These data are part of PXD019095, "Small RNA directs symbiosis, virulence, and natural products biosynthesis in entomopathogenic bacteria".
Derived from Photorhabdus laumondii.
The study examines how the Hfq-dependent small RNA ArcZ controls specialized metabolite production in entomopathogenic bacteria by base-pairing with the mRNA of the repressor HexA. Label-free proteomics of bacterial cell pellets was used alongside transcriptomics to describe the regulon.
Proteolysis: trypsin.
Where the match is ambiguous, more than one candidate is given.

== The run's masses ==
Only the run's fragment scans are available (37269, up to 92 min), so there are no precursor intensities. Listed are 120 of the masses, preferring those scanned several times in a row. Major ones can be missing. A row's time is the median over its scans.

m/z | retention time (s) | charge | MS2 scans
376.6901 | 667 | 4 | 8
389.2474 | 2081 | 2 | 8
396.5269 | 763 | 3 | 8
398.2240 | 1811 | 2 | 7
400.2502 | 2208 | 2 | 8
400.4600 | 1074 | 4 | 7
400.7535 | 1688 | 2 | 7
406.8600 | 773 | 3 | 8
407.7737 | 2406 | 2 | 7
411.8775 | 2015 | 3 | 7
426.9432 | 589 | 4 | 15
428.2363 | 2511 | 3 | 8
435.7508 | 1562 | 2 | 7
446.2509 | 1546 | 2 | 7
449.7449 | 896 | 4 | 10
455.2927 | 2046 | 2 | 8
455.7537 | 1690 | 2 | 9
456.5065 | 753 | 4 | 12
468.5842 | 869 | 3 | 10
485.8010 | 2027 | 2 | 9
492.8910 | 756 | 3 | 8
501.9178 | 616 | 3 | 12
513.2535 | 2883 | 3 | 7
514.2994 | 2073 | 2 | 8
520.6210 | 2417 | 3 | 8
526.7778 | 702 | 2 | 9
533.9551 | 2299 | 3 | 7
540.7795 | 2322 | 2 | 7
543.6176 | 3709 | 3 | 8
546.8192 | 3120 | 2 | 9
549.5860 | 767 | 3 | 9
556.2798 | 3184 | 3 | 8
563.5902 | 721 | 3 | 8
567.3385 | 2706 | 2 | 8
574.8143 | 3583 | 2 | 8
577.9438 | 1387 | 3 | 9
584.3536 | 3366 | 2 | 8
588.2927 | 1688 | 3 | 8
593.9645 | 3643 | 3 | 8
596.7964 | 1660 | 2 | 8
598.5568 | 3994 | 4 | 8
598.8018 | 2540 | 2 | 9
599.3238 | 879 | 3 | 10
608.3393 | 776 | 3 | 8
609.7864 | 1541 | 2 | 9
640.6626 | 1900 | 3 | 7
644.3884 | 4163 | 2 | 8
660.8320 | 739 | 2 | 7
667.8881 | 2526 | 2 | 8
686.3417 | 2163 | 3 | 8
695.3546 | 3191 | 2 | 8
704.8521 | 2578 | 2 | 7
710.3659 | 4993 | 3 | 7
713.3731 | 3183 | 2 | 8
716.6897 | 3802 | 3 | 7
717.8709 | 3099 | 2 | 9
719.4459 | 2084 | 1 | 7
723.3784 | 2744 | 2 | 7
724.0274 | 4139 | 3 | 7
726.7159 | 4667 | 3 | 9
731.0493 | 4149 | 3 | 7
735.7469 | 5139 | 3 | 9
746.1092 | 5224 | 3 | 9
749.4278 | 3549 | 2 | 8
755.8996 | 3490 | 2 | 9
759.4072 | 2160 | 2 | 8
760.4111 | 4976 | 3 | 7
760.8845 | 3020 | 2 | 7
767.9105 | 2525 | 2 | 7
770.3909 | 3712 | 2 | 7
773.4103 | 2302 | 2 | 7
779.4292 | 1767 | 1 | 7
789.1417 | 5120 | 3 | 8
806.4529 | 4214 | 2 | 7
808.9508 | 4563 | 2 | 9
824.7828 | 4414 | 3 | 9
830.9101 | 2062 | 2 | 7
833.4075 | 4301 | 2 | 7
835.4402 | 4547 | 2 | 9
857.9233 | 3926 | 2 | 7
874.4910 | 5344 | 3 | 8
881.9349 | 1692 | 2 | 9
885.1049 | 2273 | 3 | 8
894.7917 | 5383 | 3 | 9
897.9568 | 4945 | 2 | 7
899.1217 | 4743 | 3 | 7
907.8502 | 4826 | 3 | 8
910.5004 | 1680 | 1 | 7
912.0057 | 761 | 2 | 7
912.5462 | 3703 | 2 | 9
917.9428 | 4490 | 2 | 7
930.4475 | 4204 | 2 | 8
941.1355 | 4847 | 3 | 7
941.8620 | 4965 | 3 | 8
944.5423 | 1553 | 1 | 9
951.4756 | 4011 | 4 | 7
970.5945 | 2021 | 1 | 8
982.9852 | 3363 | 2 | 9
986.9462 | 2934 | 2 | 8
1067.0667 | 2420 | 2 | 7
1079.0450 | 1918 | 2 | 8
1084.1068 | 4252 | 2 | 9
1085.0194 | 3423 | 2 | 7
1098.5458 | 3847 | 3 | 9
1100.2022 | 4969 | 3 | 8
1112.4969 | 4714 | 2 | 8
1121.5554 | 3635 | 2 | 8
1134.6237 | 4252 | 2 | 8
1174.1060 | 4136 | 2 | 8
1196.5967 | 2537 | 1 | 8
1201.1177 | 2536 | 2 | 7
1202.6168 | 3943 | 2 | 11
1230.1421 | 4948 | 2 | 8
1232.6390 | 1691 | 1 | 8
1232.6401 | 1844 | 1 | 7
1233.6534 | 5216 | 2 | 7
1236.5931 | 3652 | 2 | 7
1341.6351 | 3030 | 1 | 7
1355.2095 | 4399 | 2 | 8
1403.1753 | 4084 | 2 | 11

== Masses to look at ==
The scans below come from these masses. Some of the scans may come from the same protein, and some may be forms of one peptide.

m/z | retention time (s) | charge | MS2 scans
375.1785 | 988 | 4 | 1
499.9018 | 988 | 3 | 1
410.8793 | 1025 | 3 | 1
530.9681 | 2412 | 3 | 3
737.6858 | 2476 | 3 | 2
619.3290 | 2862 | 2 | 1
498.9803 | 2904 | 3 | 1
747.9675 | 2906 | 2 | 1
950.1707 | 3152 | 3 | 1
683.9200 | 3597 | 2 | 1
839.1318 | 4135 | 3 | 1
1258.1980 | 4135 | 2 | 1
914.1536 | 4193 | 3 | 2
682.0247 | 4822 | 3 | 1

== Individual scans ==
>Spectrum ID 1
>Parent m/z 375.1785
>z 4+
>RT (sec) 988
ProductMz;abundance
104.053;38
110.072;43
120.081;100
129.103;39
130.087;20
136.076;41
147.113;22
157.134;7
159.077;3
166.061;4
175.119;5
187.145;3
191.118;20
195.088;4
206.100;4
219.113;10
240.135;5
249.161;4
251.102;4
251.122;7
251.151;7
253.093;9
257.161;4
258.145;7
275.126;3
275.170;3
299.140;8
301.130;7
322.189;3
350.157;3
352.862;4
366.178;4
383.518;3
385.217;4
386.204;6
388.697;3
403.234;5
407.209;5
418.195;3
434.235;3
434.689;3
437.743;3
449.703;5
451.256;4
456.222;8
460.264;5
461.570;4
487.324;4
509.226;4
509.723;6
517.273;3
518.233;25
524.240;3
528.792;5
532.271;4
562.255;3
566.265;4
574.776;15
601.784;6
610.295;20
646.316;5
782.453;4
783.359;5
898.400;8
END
Fragment assignments: 147.11 [y1], 275.17 [y2], 403.23 [y3], 532.27 [y4], 646.32 [y5], 898.40 [y7], 449.70 [y7++], 518.23 [y8++], 574.78 [y9++], 383.52 [y9+++], 610.30 [y10++], 456.22 [y11+++], 350.16 [b3], 129.10 [y1-H2O], 130.09 [y1-NH3], 257.16 [y2-H2O], 258.15 [y2-NH3], 385.22 [y3-H2O], 386.20 [y3-NH3], 509.23 [y8-H2O++], 509.72 [y8-NH3++], 566.27 [y9-NH3++], 601.78 [y10-NH3++], 251.12 [a2], 191.12 [internal FA-CO], 219.11 [internal FA], 251.15 [internal LH], 253.09 [internal HD], 322.19 [internal ALH], 366.18 [internal LHD], 104.05 [Imm-M], 110.07 [Imm-H], 120.08 [Imm-F]
Peptide candidates:
- MFALHDHNEQQK (0.99)
Protein: Ribosomal RNA small subunit methyltransferase I (rsmI, A0A6L9JMC6)

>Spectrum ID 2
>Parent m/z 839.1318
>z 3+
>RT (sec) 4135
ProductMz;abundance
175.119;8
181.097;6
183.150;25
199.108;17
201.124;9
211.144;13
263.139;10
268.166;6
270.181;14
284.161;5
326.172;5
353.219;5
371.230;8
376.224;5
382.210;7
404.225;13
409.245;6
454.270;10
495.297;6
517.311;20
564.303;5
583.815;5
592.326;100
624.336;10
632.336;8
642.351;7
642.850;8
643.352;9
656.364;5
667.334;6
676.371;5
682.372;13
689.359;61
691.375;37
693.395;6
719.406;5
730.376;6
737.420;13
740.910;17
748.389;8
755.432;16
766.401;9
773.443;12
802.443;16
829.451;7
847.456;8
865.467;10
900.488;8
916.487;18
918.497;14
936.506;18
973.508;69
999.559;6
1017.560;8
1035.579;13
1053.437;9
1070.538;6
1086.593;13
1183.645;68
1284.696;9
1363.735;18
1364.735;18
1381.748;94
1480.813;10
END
Fragment assignments: 175.12 [y1], 404.23 [y3], 517.31 [y4], 632.34 [y5], 689.36 [y6], 802.44 [y7], 916.49 [y8], 973.51 [y9], 1086.59 [y10], 1183.65 [y11], 592.33 [y11++], 1284.70 [y12], 642.85 [y12++], 1381.75 [y13], 691.38 [y13++], 1480.81 [y14], 740.91 [y14++], 270.18 [b3], 371.23 [b4], 773.44 [b8], 936.51 [b9], 1035.58 [b10], 583.82 [y11-NH3++], 1363.74 [y13-H2O], 682.37 [y13-H2O++], 353.22 [b4-H2O], 454.27 [b5-H2O], 642.35 [b7-H2O], 755.43 [b8-H2O], 918.50 [b9-H2O], 1017.56 [b10-H2O], 181.10 [internal PT-H2O], 183.15 [internal PI-CO], 199.11 [internal PT], 201.12 [internal VT], 211.14 [internal PI], 263.14 [internal YV], 268.17 [internal PIG], 376.22 [internal LYV], 382.21 [internal PIGN], 409.25 [internal PTPI], 495.30 [internal PIGNL], 643.35 [y12++ iso1], 1364.74 [y13-H2O iso1]
Peptide candidates:
- AVVTTSTLYVVPTPIGNLGDITQR (0.99)
Protein: Ribosomal RNA small subunit methyltransferase I (rsmI, A0A6L9JMC6)

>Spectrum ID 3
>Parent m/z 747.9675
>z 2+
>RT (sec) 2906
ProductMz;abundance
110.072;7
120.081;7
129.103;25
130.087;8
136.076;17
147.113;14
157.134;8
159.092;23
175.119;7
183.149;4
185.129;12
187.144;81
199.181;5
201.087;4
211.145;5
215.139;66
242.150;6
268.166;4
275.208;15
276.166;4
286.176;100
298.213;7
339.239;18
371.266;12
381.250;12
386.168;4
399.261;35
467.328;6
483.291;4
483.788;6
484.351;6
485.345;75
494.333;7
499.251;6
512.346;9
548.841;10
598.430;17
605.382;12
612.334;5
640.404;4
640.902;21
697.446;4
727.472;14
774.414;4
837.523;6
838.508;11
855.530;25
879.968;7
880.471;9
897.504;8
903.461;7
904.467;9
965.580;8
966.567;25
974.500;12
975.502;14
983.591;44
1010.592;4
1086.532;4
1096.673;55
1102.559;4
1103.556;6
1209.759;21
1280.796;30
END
Fragment assignments: 147.11 [y1], 275.21 [y2], 485.35 [y4], 598.43 [y5], 727.47 [y6], 855.53 [y7], 983.59 [y8], 1096.67 [y9], 548.84 [y9++], 1209.76 [y10], 605.38 [y10++], 1280.80 [y11], 640.90 [y11++], 697.45 [y12++], 215.14 [b2], 286.18 [b3], 399.26 [b4], 512.35 [b5], 640.40 [b6], 897.50 [b8], 1010.59 [b9], 129.10 [y1-H2O], 130.09 [y1-NH3], 371.27 [y3-NH3], 467.33 [y4-H2O], 837.52 [y7-H2O], 838.51 [y7-NH3], 965.58 [y8-H2O], 966.57 [y8-NH3], 483.29 [y8-H2O++], 483.79 [y8-NH3++], 268.17 [b3-H2O], 381.25 [b4-H2O], 494.33 [b5-H2O], 880.47 [b8-NH3], 187.14 [a2], 484.35 [a5], 157.13 [internal LA-CO], 183.15 [internal LP-CO], 185.13 [internal LA], 211.15 [internal LP], 242.15 [internal LQ], 298.21 [internal LAL], 339.24 [internal PLK], 386.17 [internal QQE], 499.25 [internal LQQE]
Peptide candidates:
- TLALLQQELPLKK (0.99)
Protein: Ribosomal RNA small subunit methyltransferase I (rsmI, A0A6L9JMC6)

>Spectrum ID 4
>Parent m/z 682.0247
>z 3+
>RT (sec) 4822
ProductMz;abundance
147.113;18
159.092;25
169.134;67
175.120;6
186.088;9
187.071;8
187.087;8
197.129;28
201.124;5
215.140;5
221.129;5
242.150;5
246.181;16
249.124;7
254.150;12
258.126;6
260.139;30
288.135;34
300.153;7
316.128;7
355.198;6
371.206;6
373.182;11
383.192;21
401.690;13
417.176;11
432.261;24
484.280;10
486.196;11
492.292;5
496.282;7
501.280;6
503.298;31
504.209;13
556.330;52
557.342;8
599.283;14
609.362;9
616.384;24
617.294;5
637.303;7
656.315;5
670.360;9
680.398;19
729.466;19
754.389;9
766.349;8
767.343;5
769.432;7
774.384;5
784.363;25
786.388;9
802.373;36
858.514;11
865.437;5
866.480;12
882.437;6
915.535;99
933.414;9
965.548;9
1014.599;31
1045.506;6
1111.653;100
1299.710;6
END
Fragment assignments: 147.11 [y1], 246.18 [y2], 432.26 [y3], 503.30 [y4], 616.38 [y5], 729.47 [y6], 858.51 [y7], 915.54 [y8], 1014.60 [y9], 1111.65 [y10], 556.33 [y10++], 1299.71 [y12], 288.14 [b2], 417.18 [b3], 504.21 [b4], 617.29 [b5], 802.37 [b7], 933.41 [b8], 486.20 [b4-H2O], 599.28 [b5-H2O], 784.36 [b7-H2O], 260.14 [a2], 774.38 [a7], 169.13 [internal PV-CO], 186.09 [internal QG], 187.07 [internal GE], 197.13 [internal PV], 201.12 [internal SI], 242.15 [internal IQ], 254.15 [internal PVG], 258.13 [internal AW], 300.15 [internal GEL], 316.13 [internal WE], 371.21 [internal LAW], 383.19 [internal PVGE], 496.28 [internal PVGEL], 609.36 [internal PVGELL], 159.09 [Imm-W]
Peptide candidates:
- TWESIQGMPVGELLAWVK (0.99)
Protein: Ribosomal RNA small subunit methyltransferase I (rsmI, A0A6L9JMC6)

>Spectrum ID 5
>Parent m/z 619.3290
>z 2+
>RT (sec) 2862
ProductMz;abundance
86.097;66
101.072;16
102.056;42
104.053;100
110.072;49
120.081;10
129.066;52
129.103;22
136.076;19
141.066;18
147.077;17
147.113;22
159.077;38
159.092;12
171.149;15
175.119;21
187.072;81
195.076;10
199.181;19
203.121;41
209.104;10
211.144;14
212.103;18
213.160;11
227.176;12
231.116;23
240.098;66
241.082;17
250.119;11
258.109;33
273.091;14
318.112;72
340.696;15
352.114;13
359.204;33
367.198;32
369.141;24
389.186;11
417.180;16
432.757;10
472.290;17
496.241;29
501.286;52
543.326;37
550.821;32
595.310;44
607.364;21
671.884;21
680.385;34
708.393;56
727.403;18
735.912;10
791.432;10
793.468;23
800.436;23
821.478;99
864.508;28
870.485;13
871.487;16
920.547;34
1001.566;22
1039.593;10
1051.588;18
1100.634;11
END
Fragment assignments: 147.11 [y1], 367.20 [y3], 496.24 [y4], 595.31 [y5], 708.39 [y6], 821.48 [y7], 920.55 [y8], 1051.59 [y9], 187.07 [b2], 318.11 [b3], 417.18 [b4], 129.10 [y1-H2O], 159.08 [a2], 389.19 [a4], 199.18 [internal LI-CO], 203.12 [internal MV-CO], 213.16 [internal VL], 227.18 [internal LI], 231.12 [internal MV], 86.10 [Imm-L/I], 102.06 [Imm-E], 104.05 [Imm-M], 136.08 [Imm-Y]
Peptide candidates:
- GEMVLIVEGYK (0.99)
Protein: Ribosomal RNA small subunit methyltransferase I (rsmI, A0A6L9JMC6)

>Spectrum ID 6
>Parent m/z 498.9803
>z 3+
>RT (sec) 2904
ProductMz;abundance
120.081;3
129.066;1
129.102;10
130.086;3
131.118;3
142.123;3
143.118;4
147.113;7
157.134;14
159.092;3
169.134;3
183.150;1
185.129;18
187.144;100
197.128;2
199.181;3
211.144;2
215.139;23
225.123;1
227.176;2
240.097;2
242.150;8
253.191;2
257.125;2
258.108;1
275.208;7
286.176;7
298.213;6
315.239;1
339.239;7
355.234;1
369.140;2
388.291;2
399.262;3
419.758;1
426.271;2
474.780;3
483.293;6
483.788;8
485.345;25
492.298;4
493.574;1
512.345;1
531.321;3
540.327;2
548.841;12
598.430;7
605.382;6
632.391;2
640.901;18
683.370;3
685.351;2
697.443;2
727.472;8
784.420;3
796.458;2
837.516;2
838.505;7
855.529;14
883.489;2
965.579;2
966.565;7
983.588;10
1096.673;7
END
Same neutral mass as scan 3, in a different charge state and at about the same time. Shared peaks include that scan's y6, y7, y8, y9, y9++, y10++, y11++ and y12++.
Fragment assignments: 147.11 [y1], 275.21 [y2], 388.29 [y3], 485.35 [y4], 598.43 [y5], 727.47 [y6], 855.53 [y7], 983.59 [y8], 492.30 [y8++], 1096.67 [y9], 548.84 [y9++], 605.38 [y10++], 640.90 [y11++], 697.44 [y12++], 215.14 [b2], 286.18 [b3], 399.26 [b4], 512.35 [b5], 129.10 [y1-H2O], 130.09 [y1-NH3], 355.23 [y6-H2O++], 837.52 [y7-H2O], 838.51 [y7-NH3], 419.76 [y7-NH3++], 965.58 [y8-H2O], 966.57 [y8-NH3], 483.29 [y8-H2O++], 483.79 [y8-NH3++], 540.33 [y9-NH3++], 632.39 [y11-NH3++], 197.13 [b2-H2O], 187.14 [a2], 157.13 [internal LA-CO], 183.15 [internal LP-CO], 185.13 [internal LA], 199.18 [internal LL-CO], 211.14 [internal LP], 227.18 [internal LL], 240.10 [internal QE-H2O], 242.15 [internal LQ], 257.13 [internal QQ], 258.11 [internal QE], 298.21 [internal LAL], 339.24 [internal PLK], 426.27 [internal ALLQ]
Peptide candidates:
- TLALLQQELPLKK (0.99)
Protein: Ribosomal RNA small subunit methyltransferase I (rsmI, A0A6L9JMC6)

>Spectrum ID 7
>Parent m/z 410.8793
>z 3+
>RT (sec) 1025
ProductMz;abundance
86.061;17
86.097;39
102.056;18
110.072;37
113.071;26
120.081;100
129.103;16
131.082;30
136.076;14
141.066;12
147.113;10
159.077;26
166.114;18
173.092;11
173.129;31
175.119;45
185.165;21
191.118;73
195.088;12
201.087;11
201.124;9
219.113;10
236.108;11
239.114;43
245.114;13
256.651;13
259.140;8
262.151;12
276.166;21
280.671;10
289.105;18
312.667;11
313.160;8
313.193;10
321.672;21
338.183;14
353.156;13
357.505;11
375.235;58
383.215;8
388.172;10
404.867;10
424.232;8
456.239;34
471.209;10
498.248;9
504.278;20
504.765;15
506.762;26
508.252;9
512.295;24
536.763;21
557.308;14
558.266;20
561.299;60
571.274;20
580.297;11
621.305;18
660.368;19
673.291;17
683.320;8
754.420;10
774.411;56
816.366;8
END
Fragment assignments: 175.12 [y1], 276.17 [y2], 375.24 [y3], 504.28 [y4], 561.30 [y5], 660.37 [y6], 774.41 [y7], 456.24 [y8++], 506.76 [y9++], 338.18 [y9+++], 580.30 [y10++], 219.11 [b2], 259.14 [y2-NH3], 498.25 [y9-NH3++], 191.12 [a2], 173.13 [internal VT-CO], 201.12 [internal VT], 239.11 [internal TH], 353.16 [internal THN], 102.06 [Imm-E], 110.07 [Imm-H], 120.08 [Imm-F]
Peptide candidates:
- AFTHNVGEVTR (0.99)
Protein: DUF2235 domain-containing protein (GPY51_20085, A0A6L9JTN4)

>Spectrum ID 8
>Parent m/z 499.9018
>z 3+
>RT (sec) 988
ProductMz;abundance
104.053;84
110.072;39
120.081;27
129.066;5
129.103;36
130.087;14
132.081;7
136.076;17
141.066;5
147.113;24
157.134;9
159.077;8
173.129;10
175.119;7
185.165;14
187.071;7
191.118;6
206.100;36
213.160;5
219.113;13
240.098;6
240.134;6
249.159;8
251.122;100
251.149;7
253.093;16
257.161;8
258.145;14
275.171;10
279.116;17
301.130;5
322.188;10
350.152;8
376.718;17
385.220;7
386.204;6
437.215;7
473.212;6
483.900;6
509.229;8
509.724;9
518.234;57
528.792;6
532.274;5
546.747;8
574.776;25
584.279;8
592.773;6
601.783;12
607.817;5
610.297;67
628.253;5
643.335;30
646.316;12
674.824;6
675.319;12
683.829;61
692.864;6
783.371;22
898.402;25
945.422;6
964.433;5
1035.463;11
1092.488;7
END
Same neutral mass as scan 1, in a different charge state and at about the same time. Recurring here: scan 1's y1, y2, y4, y5, y7, y8++, y9++ and y10++.
Fragment assignments: 147.11 [y1], 275.17 [y2], 532.27 [y4], 646.32 [y5], 783.37 [y6], 898.40 [y7], 1035.46 [y8], 518.23 [y8++], 574.78 [y9++], 610.30 [y10++], 683.83 [y11++], 279.12 [b2], 350.15 [b3], 129.10 [y1-H2O], 130.09 [y1-NH3], 257.16 [y2-H2O], 258.15 [y2-NH3], 385.22 [y3-H2O], 386.20 [y3-NH3], 509.23 [y8-H2O++], 509.72 [y8-NH3++], 601.78 [y10-NH3++], 674.82 [y11-H2O++], 675.32 [y11-NH3++], 251.12 [a2], 191.12 [internal FA-CO], 219.11 [internal FA], 251.15 [internal LH], 253.09 [internal HD], 322.19 [internal ALH], 437.22 [internal ALHD], 104.05 [Imm-M], 110.07 [Imm-H], 120.08 [Imm-F]
Peptide candidates:
- MFALHDHNEQQK (0.99)
Protein: Ribosomal RNA small subunit methyltransferase I (rsmI, A0A6L9JMC6)

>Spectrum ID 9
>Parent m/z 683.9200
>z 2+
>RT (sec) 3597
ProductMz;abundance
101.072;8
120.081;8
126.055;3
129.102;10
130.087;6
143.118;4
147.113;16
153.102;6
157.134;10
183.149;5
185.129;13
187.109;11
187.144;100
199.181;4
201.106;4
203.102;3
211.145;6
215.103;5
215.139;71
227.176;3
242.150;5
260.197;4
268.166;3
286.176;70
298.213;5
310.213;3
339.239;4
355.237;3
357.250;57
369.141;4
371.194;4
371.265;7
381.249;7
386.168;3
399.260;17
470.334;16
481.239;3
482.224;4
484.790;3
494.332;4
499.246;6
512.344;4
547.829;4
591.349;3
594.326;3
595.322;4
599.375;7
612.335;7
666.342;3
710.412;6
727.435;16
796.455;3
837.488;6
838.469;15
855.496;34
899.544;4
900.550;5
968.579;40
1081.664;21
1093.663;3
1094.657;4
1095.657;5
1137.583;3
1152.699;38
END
Against scan 6, this peptide measures about 128.09 Da lighter. Recurring here: that scan's b2, b3, b4, b5 and y1. Moved by the same mass: scan 6's y3 to 260.20 (y2 here), y4 to 357.25 (y3 here), y5 to 470.33 (y4 here), y6 to 599.38 (y5 here), y7 to 727.44 (y6 here).
Fragment assignments: 147.11 [y1], 260.20 [y2], 357.25 [y3], 470.33 [y4], 599.38 [y5], 727.44 [y6], 855.50 [y7], 968.58 [y8], 484.79 [y8++], 1081.66 [y9], 1152.70 [y10], 215.14 [b2], 286.18 [b3], 399.26 [b4], 512.34 [b5], 129.10 [y1-H2O], 130.09 [y1-NH3], 339.24 [y3-H2O], 710.41 [y6-NH3], 837.49 [y7-H2O], 838.47 [y7-NH3], 268.17 [b3-H2O], 381.25 [b4-H2O], 494.33 [b5-H2O], 187.14 [a2], 371.27 [a4], 157.13 [internal LA-CO], 183.15 [internal LP-CO], 185.13 [internal LA], 199.18 [internal LL-CO], 211.15 [internal LP], 227.18 [internal LL], 242.15 [internal LQ], 298.21 [internal LAL], 355.24 [internal LLQ], 371.19 [internal QEL], 386.17 [internal QQE], 499.25 [internal LQQE], 101.07 [Imm-Q]
Peptide candidates:
- TLALLQQELPLK (0.99)
Protein: Ribosomal RNA small subunit methyltransferase I (rsmI, A0A6L9JMC6)

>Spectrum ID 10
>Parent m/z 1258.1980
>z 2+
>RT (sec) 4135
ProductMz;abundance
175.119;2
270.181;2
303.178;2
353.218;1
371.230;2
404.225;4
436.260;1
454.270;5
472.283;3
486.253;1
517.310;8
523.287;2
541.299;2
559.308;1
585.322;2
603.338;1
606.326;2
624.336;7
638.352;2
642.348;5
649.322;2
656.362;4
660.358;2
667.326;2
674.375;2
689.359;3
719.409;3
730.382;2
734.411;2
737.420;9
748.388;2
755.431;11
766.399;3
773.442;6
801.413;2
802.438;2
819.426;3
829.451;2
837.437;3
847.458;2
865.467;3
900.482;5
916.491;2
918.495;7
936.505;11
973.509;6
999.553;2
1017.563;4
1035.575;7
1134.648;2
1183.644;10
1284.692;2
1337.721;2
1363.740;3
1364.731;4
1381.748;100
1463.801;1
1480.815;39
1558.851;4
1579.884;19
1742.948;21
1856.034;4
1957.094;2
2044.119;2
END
The same neutral mass as scan 2, at another charge and at about the same time. Recurring here: scan 2's y6, y7, y8, y9, y11, y12, y13 and y14.
Fragment assignments: 175.12 [y1], 303.18 [y2], 404.23 [y3], 517.31 [y4], 689.36 [y6], 802.44 [y7], 916.49 [y8], 973.51 [y9], 1183.64 [y11], 1284.69 [y12], 1381.75 [y13], 1480.82 [y14], 1579.88 [y15], 1742.95 [y16], 1856.03 [y17], 1957.09 [y18], 2044.12 [y19], 270.18 [b3], 371.23 [b4], 472.28 [b5], 559.31 [b6], 660.36 [b7], 773.44 [b8], 936.51 [b9], 1035.58 [b10], 1134.65 [b11], 1363.74 [y13-H2O], 1364.73 [y13-NH3], 1463.80 [y14-NH3], 353.22 [b4-H2O], 454.27 [b5-H2O], 541.30 [b6-H2O], 642.35 [b7-H2O], 755.43 [b8-H2O], 918.50 [b9-H2O], 1017.56 [b10-H2O]
Peptide candidates:
- AVVTTSTLYVVPTPIGNLGDITQR (0.99)
Protein: Ribosomal RNA small subunit methyltransferase I (rsmI, A0A6L9JMC6)

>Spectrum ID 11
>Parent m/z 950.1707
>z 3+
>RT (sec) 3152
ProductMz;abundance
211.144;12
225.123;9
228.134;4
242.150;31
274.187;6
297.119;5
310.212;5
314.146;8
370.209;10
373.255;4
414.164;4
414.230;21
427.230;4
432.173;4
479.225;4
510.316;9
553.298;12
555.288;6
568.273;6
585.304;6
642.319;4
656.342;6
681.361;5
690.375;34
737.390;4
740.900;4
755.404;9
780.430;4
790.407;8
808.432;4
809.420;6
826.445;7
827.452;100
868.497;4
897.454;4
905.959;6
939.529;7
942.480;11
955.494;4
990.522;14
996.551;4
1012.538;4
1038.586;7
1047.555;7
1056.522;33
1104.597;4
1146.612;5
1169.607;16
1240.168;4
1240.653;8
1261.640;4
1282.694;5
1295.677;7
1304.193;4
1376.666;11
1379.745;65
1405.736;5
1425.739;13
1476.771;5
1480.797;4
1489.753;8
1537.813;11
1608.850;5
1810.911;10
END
Fragment assignments: 274.19 [y2], 373.26 [y3], 510.32 [y4], 827.45 [y7], 414.23 [y7++], 942.48 [y8], 1056.52 [y9], 1169.61 [y10], 585.30 [y10++], 1282.69 [y11], 1379.75 [y12], 690.38 [y12++], 1480.80 [y13], 740.90 [y13++], 1537.81 [y14], 1608.85 [y15], 1810.91 [y17], 905.96 [y17++], 955.49 [y18++], 1047.56 [y20++], 242.15 [b2], 370.21 [b3], 427.23 [b4], 555.29 [b5], 642.32 [b6], 755.40 [b7], 826.45 [b8], 939.53 [b9], 1038.59 [b10], 1240.65 [b12], 1295.68 [y25-NH3++], 225.12 [b2-NH3], 737.39 [b7-H2O], 808.43 [b8-H2O], 809.42 [b8-NH3], 211.14 [internal PL], 228.13 [internal IN], 314.15 [internal QQG], 553.30 [internal PLIND]
Peptide candidates:
- LQQGQSIALVSDAGTPLINDPGYHVVR (0.99)
Protein: Ribosomal RNA small subunit methyltransferase I (rsmI, A0A6L9JMC6)
Probably mixed in: AIVQLDDGVSISAGDTLAR/2 at m/z 951.00, with 790.41 [y8], 990.52 [y10], 1146.61 [y12], 1261.64 [y13], 1376.67 [y14], 1489.75 [y15]

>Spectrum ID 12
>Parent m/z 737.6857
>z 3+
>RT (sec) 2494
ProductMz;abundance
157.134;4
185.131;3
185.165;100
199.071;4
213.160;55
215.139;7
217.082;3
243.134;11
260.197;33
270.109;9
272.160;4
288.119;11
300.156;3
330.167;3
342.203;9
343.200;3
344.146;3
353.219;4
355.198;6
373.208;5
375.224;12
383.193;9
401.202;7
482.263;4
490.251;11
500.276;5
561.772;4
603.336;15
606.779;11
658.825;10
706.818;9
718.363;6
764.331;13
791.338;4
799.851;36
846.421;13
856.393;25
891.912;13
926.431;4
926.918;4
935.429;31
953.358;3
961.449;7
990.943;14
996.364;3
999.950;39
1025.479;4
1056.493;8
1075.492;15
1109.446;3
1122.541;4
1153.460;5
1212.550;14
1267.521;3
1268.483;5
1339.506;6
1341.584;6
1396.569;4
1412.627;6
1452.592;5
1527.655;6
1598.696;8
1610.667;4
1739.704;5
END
Fragment assignments: none
Peptide candidates: not identified

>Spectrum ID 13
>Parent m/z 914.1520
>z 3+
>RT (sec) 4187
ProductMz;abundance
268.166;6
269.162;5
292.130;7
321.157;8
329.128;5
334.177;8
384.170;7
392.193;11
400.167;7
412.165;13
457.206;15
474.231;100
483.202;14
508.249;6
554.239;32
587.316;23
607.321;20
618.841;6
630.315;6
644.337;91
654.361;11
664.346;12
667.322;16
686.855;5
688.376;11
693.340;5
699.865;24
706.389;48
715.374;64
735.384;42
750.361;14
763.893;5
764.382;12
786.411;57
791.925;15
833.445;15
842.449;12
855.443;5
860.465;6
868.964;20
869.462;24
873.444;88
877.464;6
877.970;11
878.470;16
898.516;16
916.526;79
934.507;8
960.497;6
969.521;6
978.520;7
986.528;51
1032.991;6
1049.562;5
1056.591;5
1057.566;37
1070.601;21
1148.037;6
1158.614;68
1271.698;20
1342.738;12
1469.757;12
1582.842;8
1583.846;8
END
Fragment assignments: 474.23 [y4], 587.32 [y5], 644.34 [y6], 715.37 [y7], 786.41 [y8], 873.44 [y9], 986.53 [y10], 1057.57 [y11], 1158.61 [y12], 1271.70 [y13], 1342.74 [y14], 508.25 [b5], 607.32 [b6], 706.39 [b7], 916.53 [b9], 1070.60 [b11], 664.35 [b13++], 699.87 [b14++], 1469.76 [b15], 735.38 [b15++], 1582.84 [b16], 791.93 [b16++], 842.45 [b17++], 877.97 [b18++], 934.51 [b19++], 457.21 [y4-NH3], 960.50 [y20-H2O++], 688.38 [b7-H2O], 898.52 [b9-H2O], 833.45 [b17-H2O++], 868.96 [b18-H2O++], 268.17 [internal LPG], 329.13 [internal PC(+57.02)A], 400.17 [internal PC(+57.02)AA], 412.17 [internal PGPC(+57.02)], 483.20 [internal PGPC(+57.02)A], 554.24 [internal PGPC(+57.02)AA], 869.46 [b18-H2O++ iso1], 878.47 [b18++ iso1], 1583.85 [b16 iso1]
Peptide candidates:
- EAGIHVVPLPGPC(+57.02)AAITALSAAGLPSDR (0.99)
Protein: Ribosomal RNA small subunit methyltransferase I (rsmI, A0A6L9JMC6)

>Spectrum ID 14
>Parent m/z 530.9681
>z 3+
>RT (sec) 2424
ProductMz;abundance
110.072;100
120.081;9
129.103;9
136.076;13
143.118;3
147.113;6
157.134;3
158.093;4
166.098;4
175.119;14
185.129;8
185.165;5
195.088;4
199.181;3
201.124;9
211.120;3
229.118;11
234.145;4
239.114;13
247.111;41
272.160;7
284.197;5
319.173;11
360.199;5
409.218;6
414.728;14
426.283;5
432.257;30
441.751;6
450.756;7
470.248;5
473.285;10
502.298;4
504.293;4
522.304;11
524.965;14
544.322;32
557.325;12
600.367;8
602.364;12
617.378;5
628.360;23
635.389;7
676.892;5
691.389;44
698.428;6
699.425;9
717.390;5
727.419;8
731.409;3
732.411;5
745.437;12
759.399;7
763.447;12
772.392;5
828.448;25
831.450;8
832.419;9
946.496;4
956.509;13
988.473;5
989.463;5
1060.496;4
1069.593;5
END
Fragment assignments: 175.12 [y1], 360.20 [y3], 473.29 [y4], 544.32 [y5], 691.39 [y6], 828.45 [y7], 414.73 [y7++], 956.51 [y8], 1069.59 [y9], 676.89 [y12++], 727.42 [y13++], 239.11 [b2], 409.22 [b4], 522.30 [b5], 635.39 [b6], 763.45 [b7], 450.76 [b8++], 158.09 [y1-NH3], 470.25 [y8-NH3++], 504.29 [b5-H2O], 617.38 [b6-H2O], 745.44 [b7-H2O], 441.75 [b8-H2O++], 211.12 [a2], 524.97 [parent-H2O+++], 157.13 [internal AI-CO], 185.13 [internal AI], 272.16 [internal TGL], 284.20 [internal GLL], 110.07 [Imm-H], 120.08 [Imm-F]
Peptide candidates:
- HTGLLLQHFAINAR (0.99)
Protein: Ribosomal RNA small subunit methyltransferase I (rsmI, A0A6L9JMC6)
Probably mixed in: RGVLMAMNDAVISGR/3 at m/z 530.61, with 319.17 [y3], 426.28 [b4], 432.26 [y4], 557.33 [b5], 602.36 [y6], 628.36 [b6], 717.39 [y7], 759.40 [b7], 988.47 [b9]

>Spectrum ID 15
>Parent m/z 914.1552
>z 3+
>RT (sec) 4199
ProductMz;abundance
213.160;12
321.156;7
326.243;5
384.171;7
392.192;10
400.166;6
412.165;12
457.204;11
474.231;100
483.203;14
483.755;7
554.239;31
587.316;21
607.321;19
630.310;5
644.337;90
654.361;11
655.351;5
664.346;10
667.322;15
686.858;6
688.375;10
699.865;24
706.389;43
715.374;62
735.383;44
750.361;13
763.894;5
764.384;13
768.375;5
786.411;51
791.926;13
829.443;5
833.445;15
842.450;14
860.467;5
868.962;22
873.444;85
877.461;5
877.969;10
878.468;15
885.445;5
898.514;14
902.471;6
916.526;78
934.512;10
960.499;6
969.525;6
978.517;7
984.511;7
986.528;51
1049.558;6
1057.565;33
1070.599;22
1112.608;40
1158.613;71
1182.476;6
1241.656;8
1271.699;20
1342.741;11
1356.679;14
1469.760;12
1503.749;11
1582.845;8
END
Same precursor as scan 13 and at about the same time. Shared peaks include that scan's y7, y8, y9, y10, y11, y12, y13 and y14.
Fragment assignments: 474.23 [y4], 587.32 [y5], 644.34 [y6], 715.37 [y7], 786.41 [y8], 873.44 [y9], 986.53 [y10], 1057.57 [y11], 1158.61 [y12], 1271.70 [y13], 1342.74 [y14], 607.32 [b6], 706.39 [b7], 916.53 [b9], 1070.60 [b11], 664.35 [b13++], 699.87 [b14++], 1469.76 [b15], 735.38 [b15++], 1582.85 [b16], 791.93 [b16++], 842.45 [b17++], 877.97 [b18++], 934.51 [b19++], 457.20 [y4-NH3], 960.50 [y20-H2O++], 688.38 [b7-H2O], 898.51 [b9-H2O], 833.45 [b17-H2O++], 868.96 [b18-H2O++], 400.17 [internal PC(+57.02)AA], 412.17 [internal PGPC(+57.02)], 483.20 [internal PGPC(+57.02)A], 554.24 [internal PGPC(+57.02)AA], 878.47 [b18++ iso1]
Peptide candidates:
- EAGIHVVPLPGPC(+57.02)AAITALSAAGLPSDR (0.99)
Protein: Ribosomal RNA small subunit methyltransferase I (rsmI, A0A6L9JMC6)

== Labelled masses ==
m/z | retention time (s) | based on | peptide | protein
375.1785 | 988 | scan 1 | MFALHDHNEQQK | rsmI
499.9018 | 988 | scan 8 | MFALHDHNEQQK | rsmI
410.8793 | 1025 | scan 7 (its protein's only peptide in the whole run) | AFTHNVGEVTR | DUF2235 domain-containing protein (A0A6L9JTN4) (rests on one peptide)
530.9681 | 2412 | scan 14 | HTGLLLQHFAINAR | rsmI
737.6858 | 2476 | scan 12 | no label | -
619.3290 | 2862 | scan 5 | GEMVLIVEGYK | rsmI
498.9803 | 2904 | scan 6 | TLALLQQELPLKK | rsmI
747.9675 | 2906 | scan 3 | TLALLQQELPLKK | rsmI
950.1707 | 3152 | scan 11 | LQQGQSIALVSDAGTPLINDPGYHVVR | rsmI
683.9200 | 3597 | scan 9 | TLALLQQELPLK | rsmI
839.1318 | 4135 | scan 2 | AVVTTSTLYVVPTPIGNLGDITQR | rsmI
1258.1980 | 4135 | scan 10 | AVVTTSTLYVVPTPIGNLGDITQR | rsmI
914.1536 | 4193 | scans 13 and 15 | EAGIHVVPLPGPC(+57.02)AAITALSAAGLPSDR | rsmI
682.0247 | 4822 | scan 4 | TWESIQGMPVGELLAWVK | rsmI

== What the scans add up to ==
- Scans 1, 2, 3, 4, 5, 6, 8, 9, 10, 11, 13, 14 and 15: 9 peptides of Ribosomal RNA small subunit methyltransferase I (rsmI, A0A6L9JMC6). These scans cover residues 7-30, 48-73, 81-107, 111-138, 201-218, 226-236 and 250-262 of its 288 residues.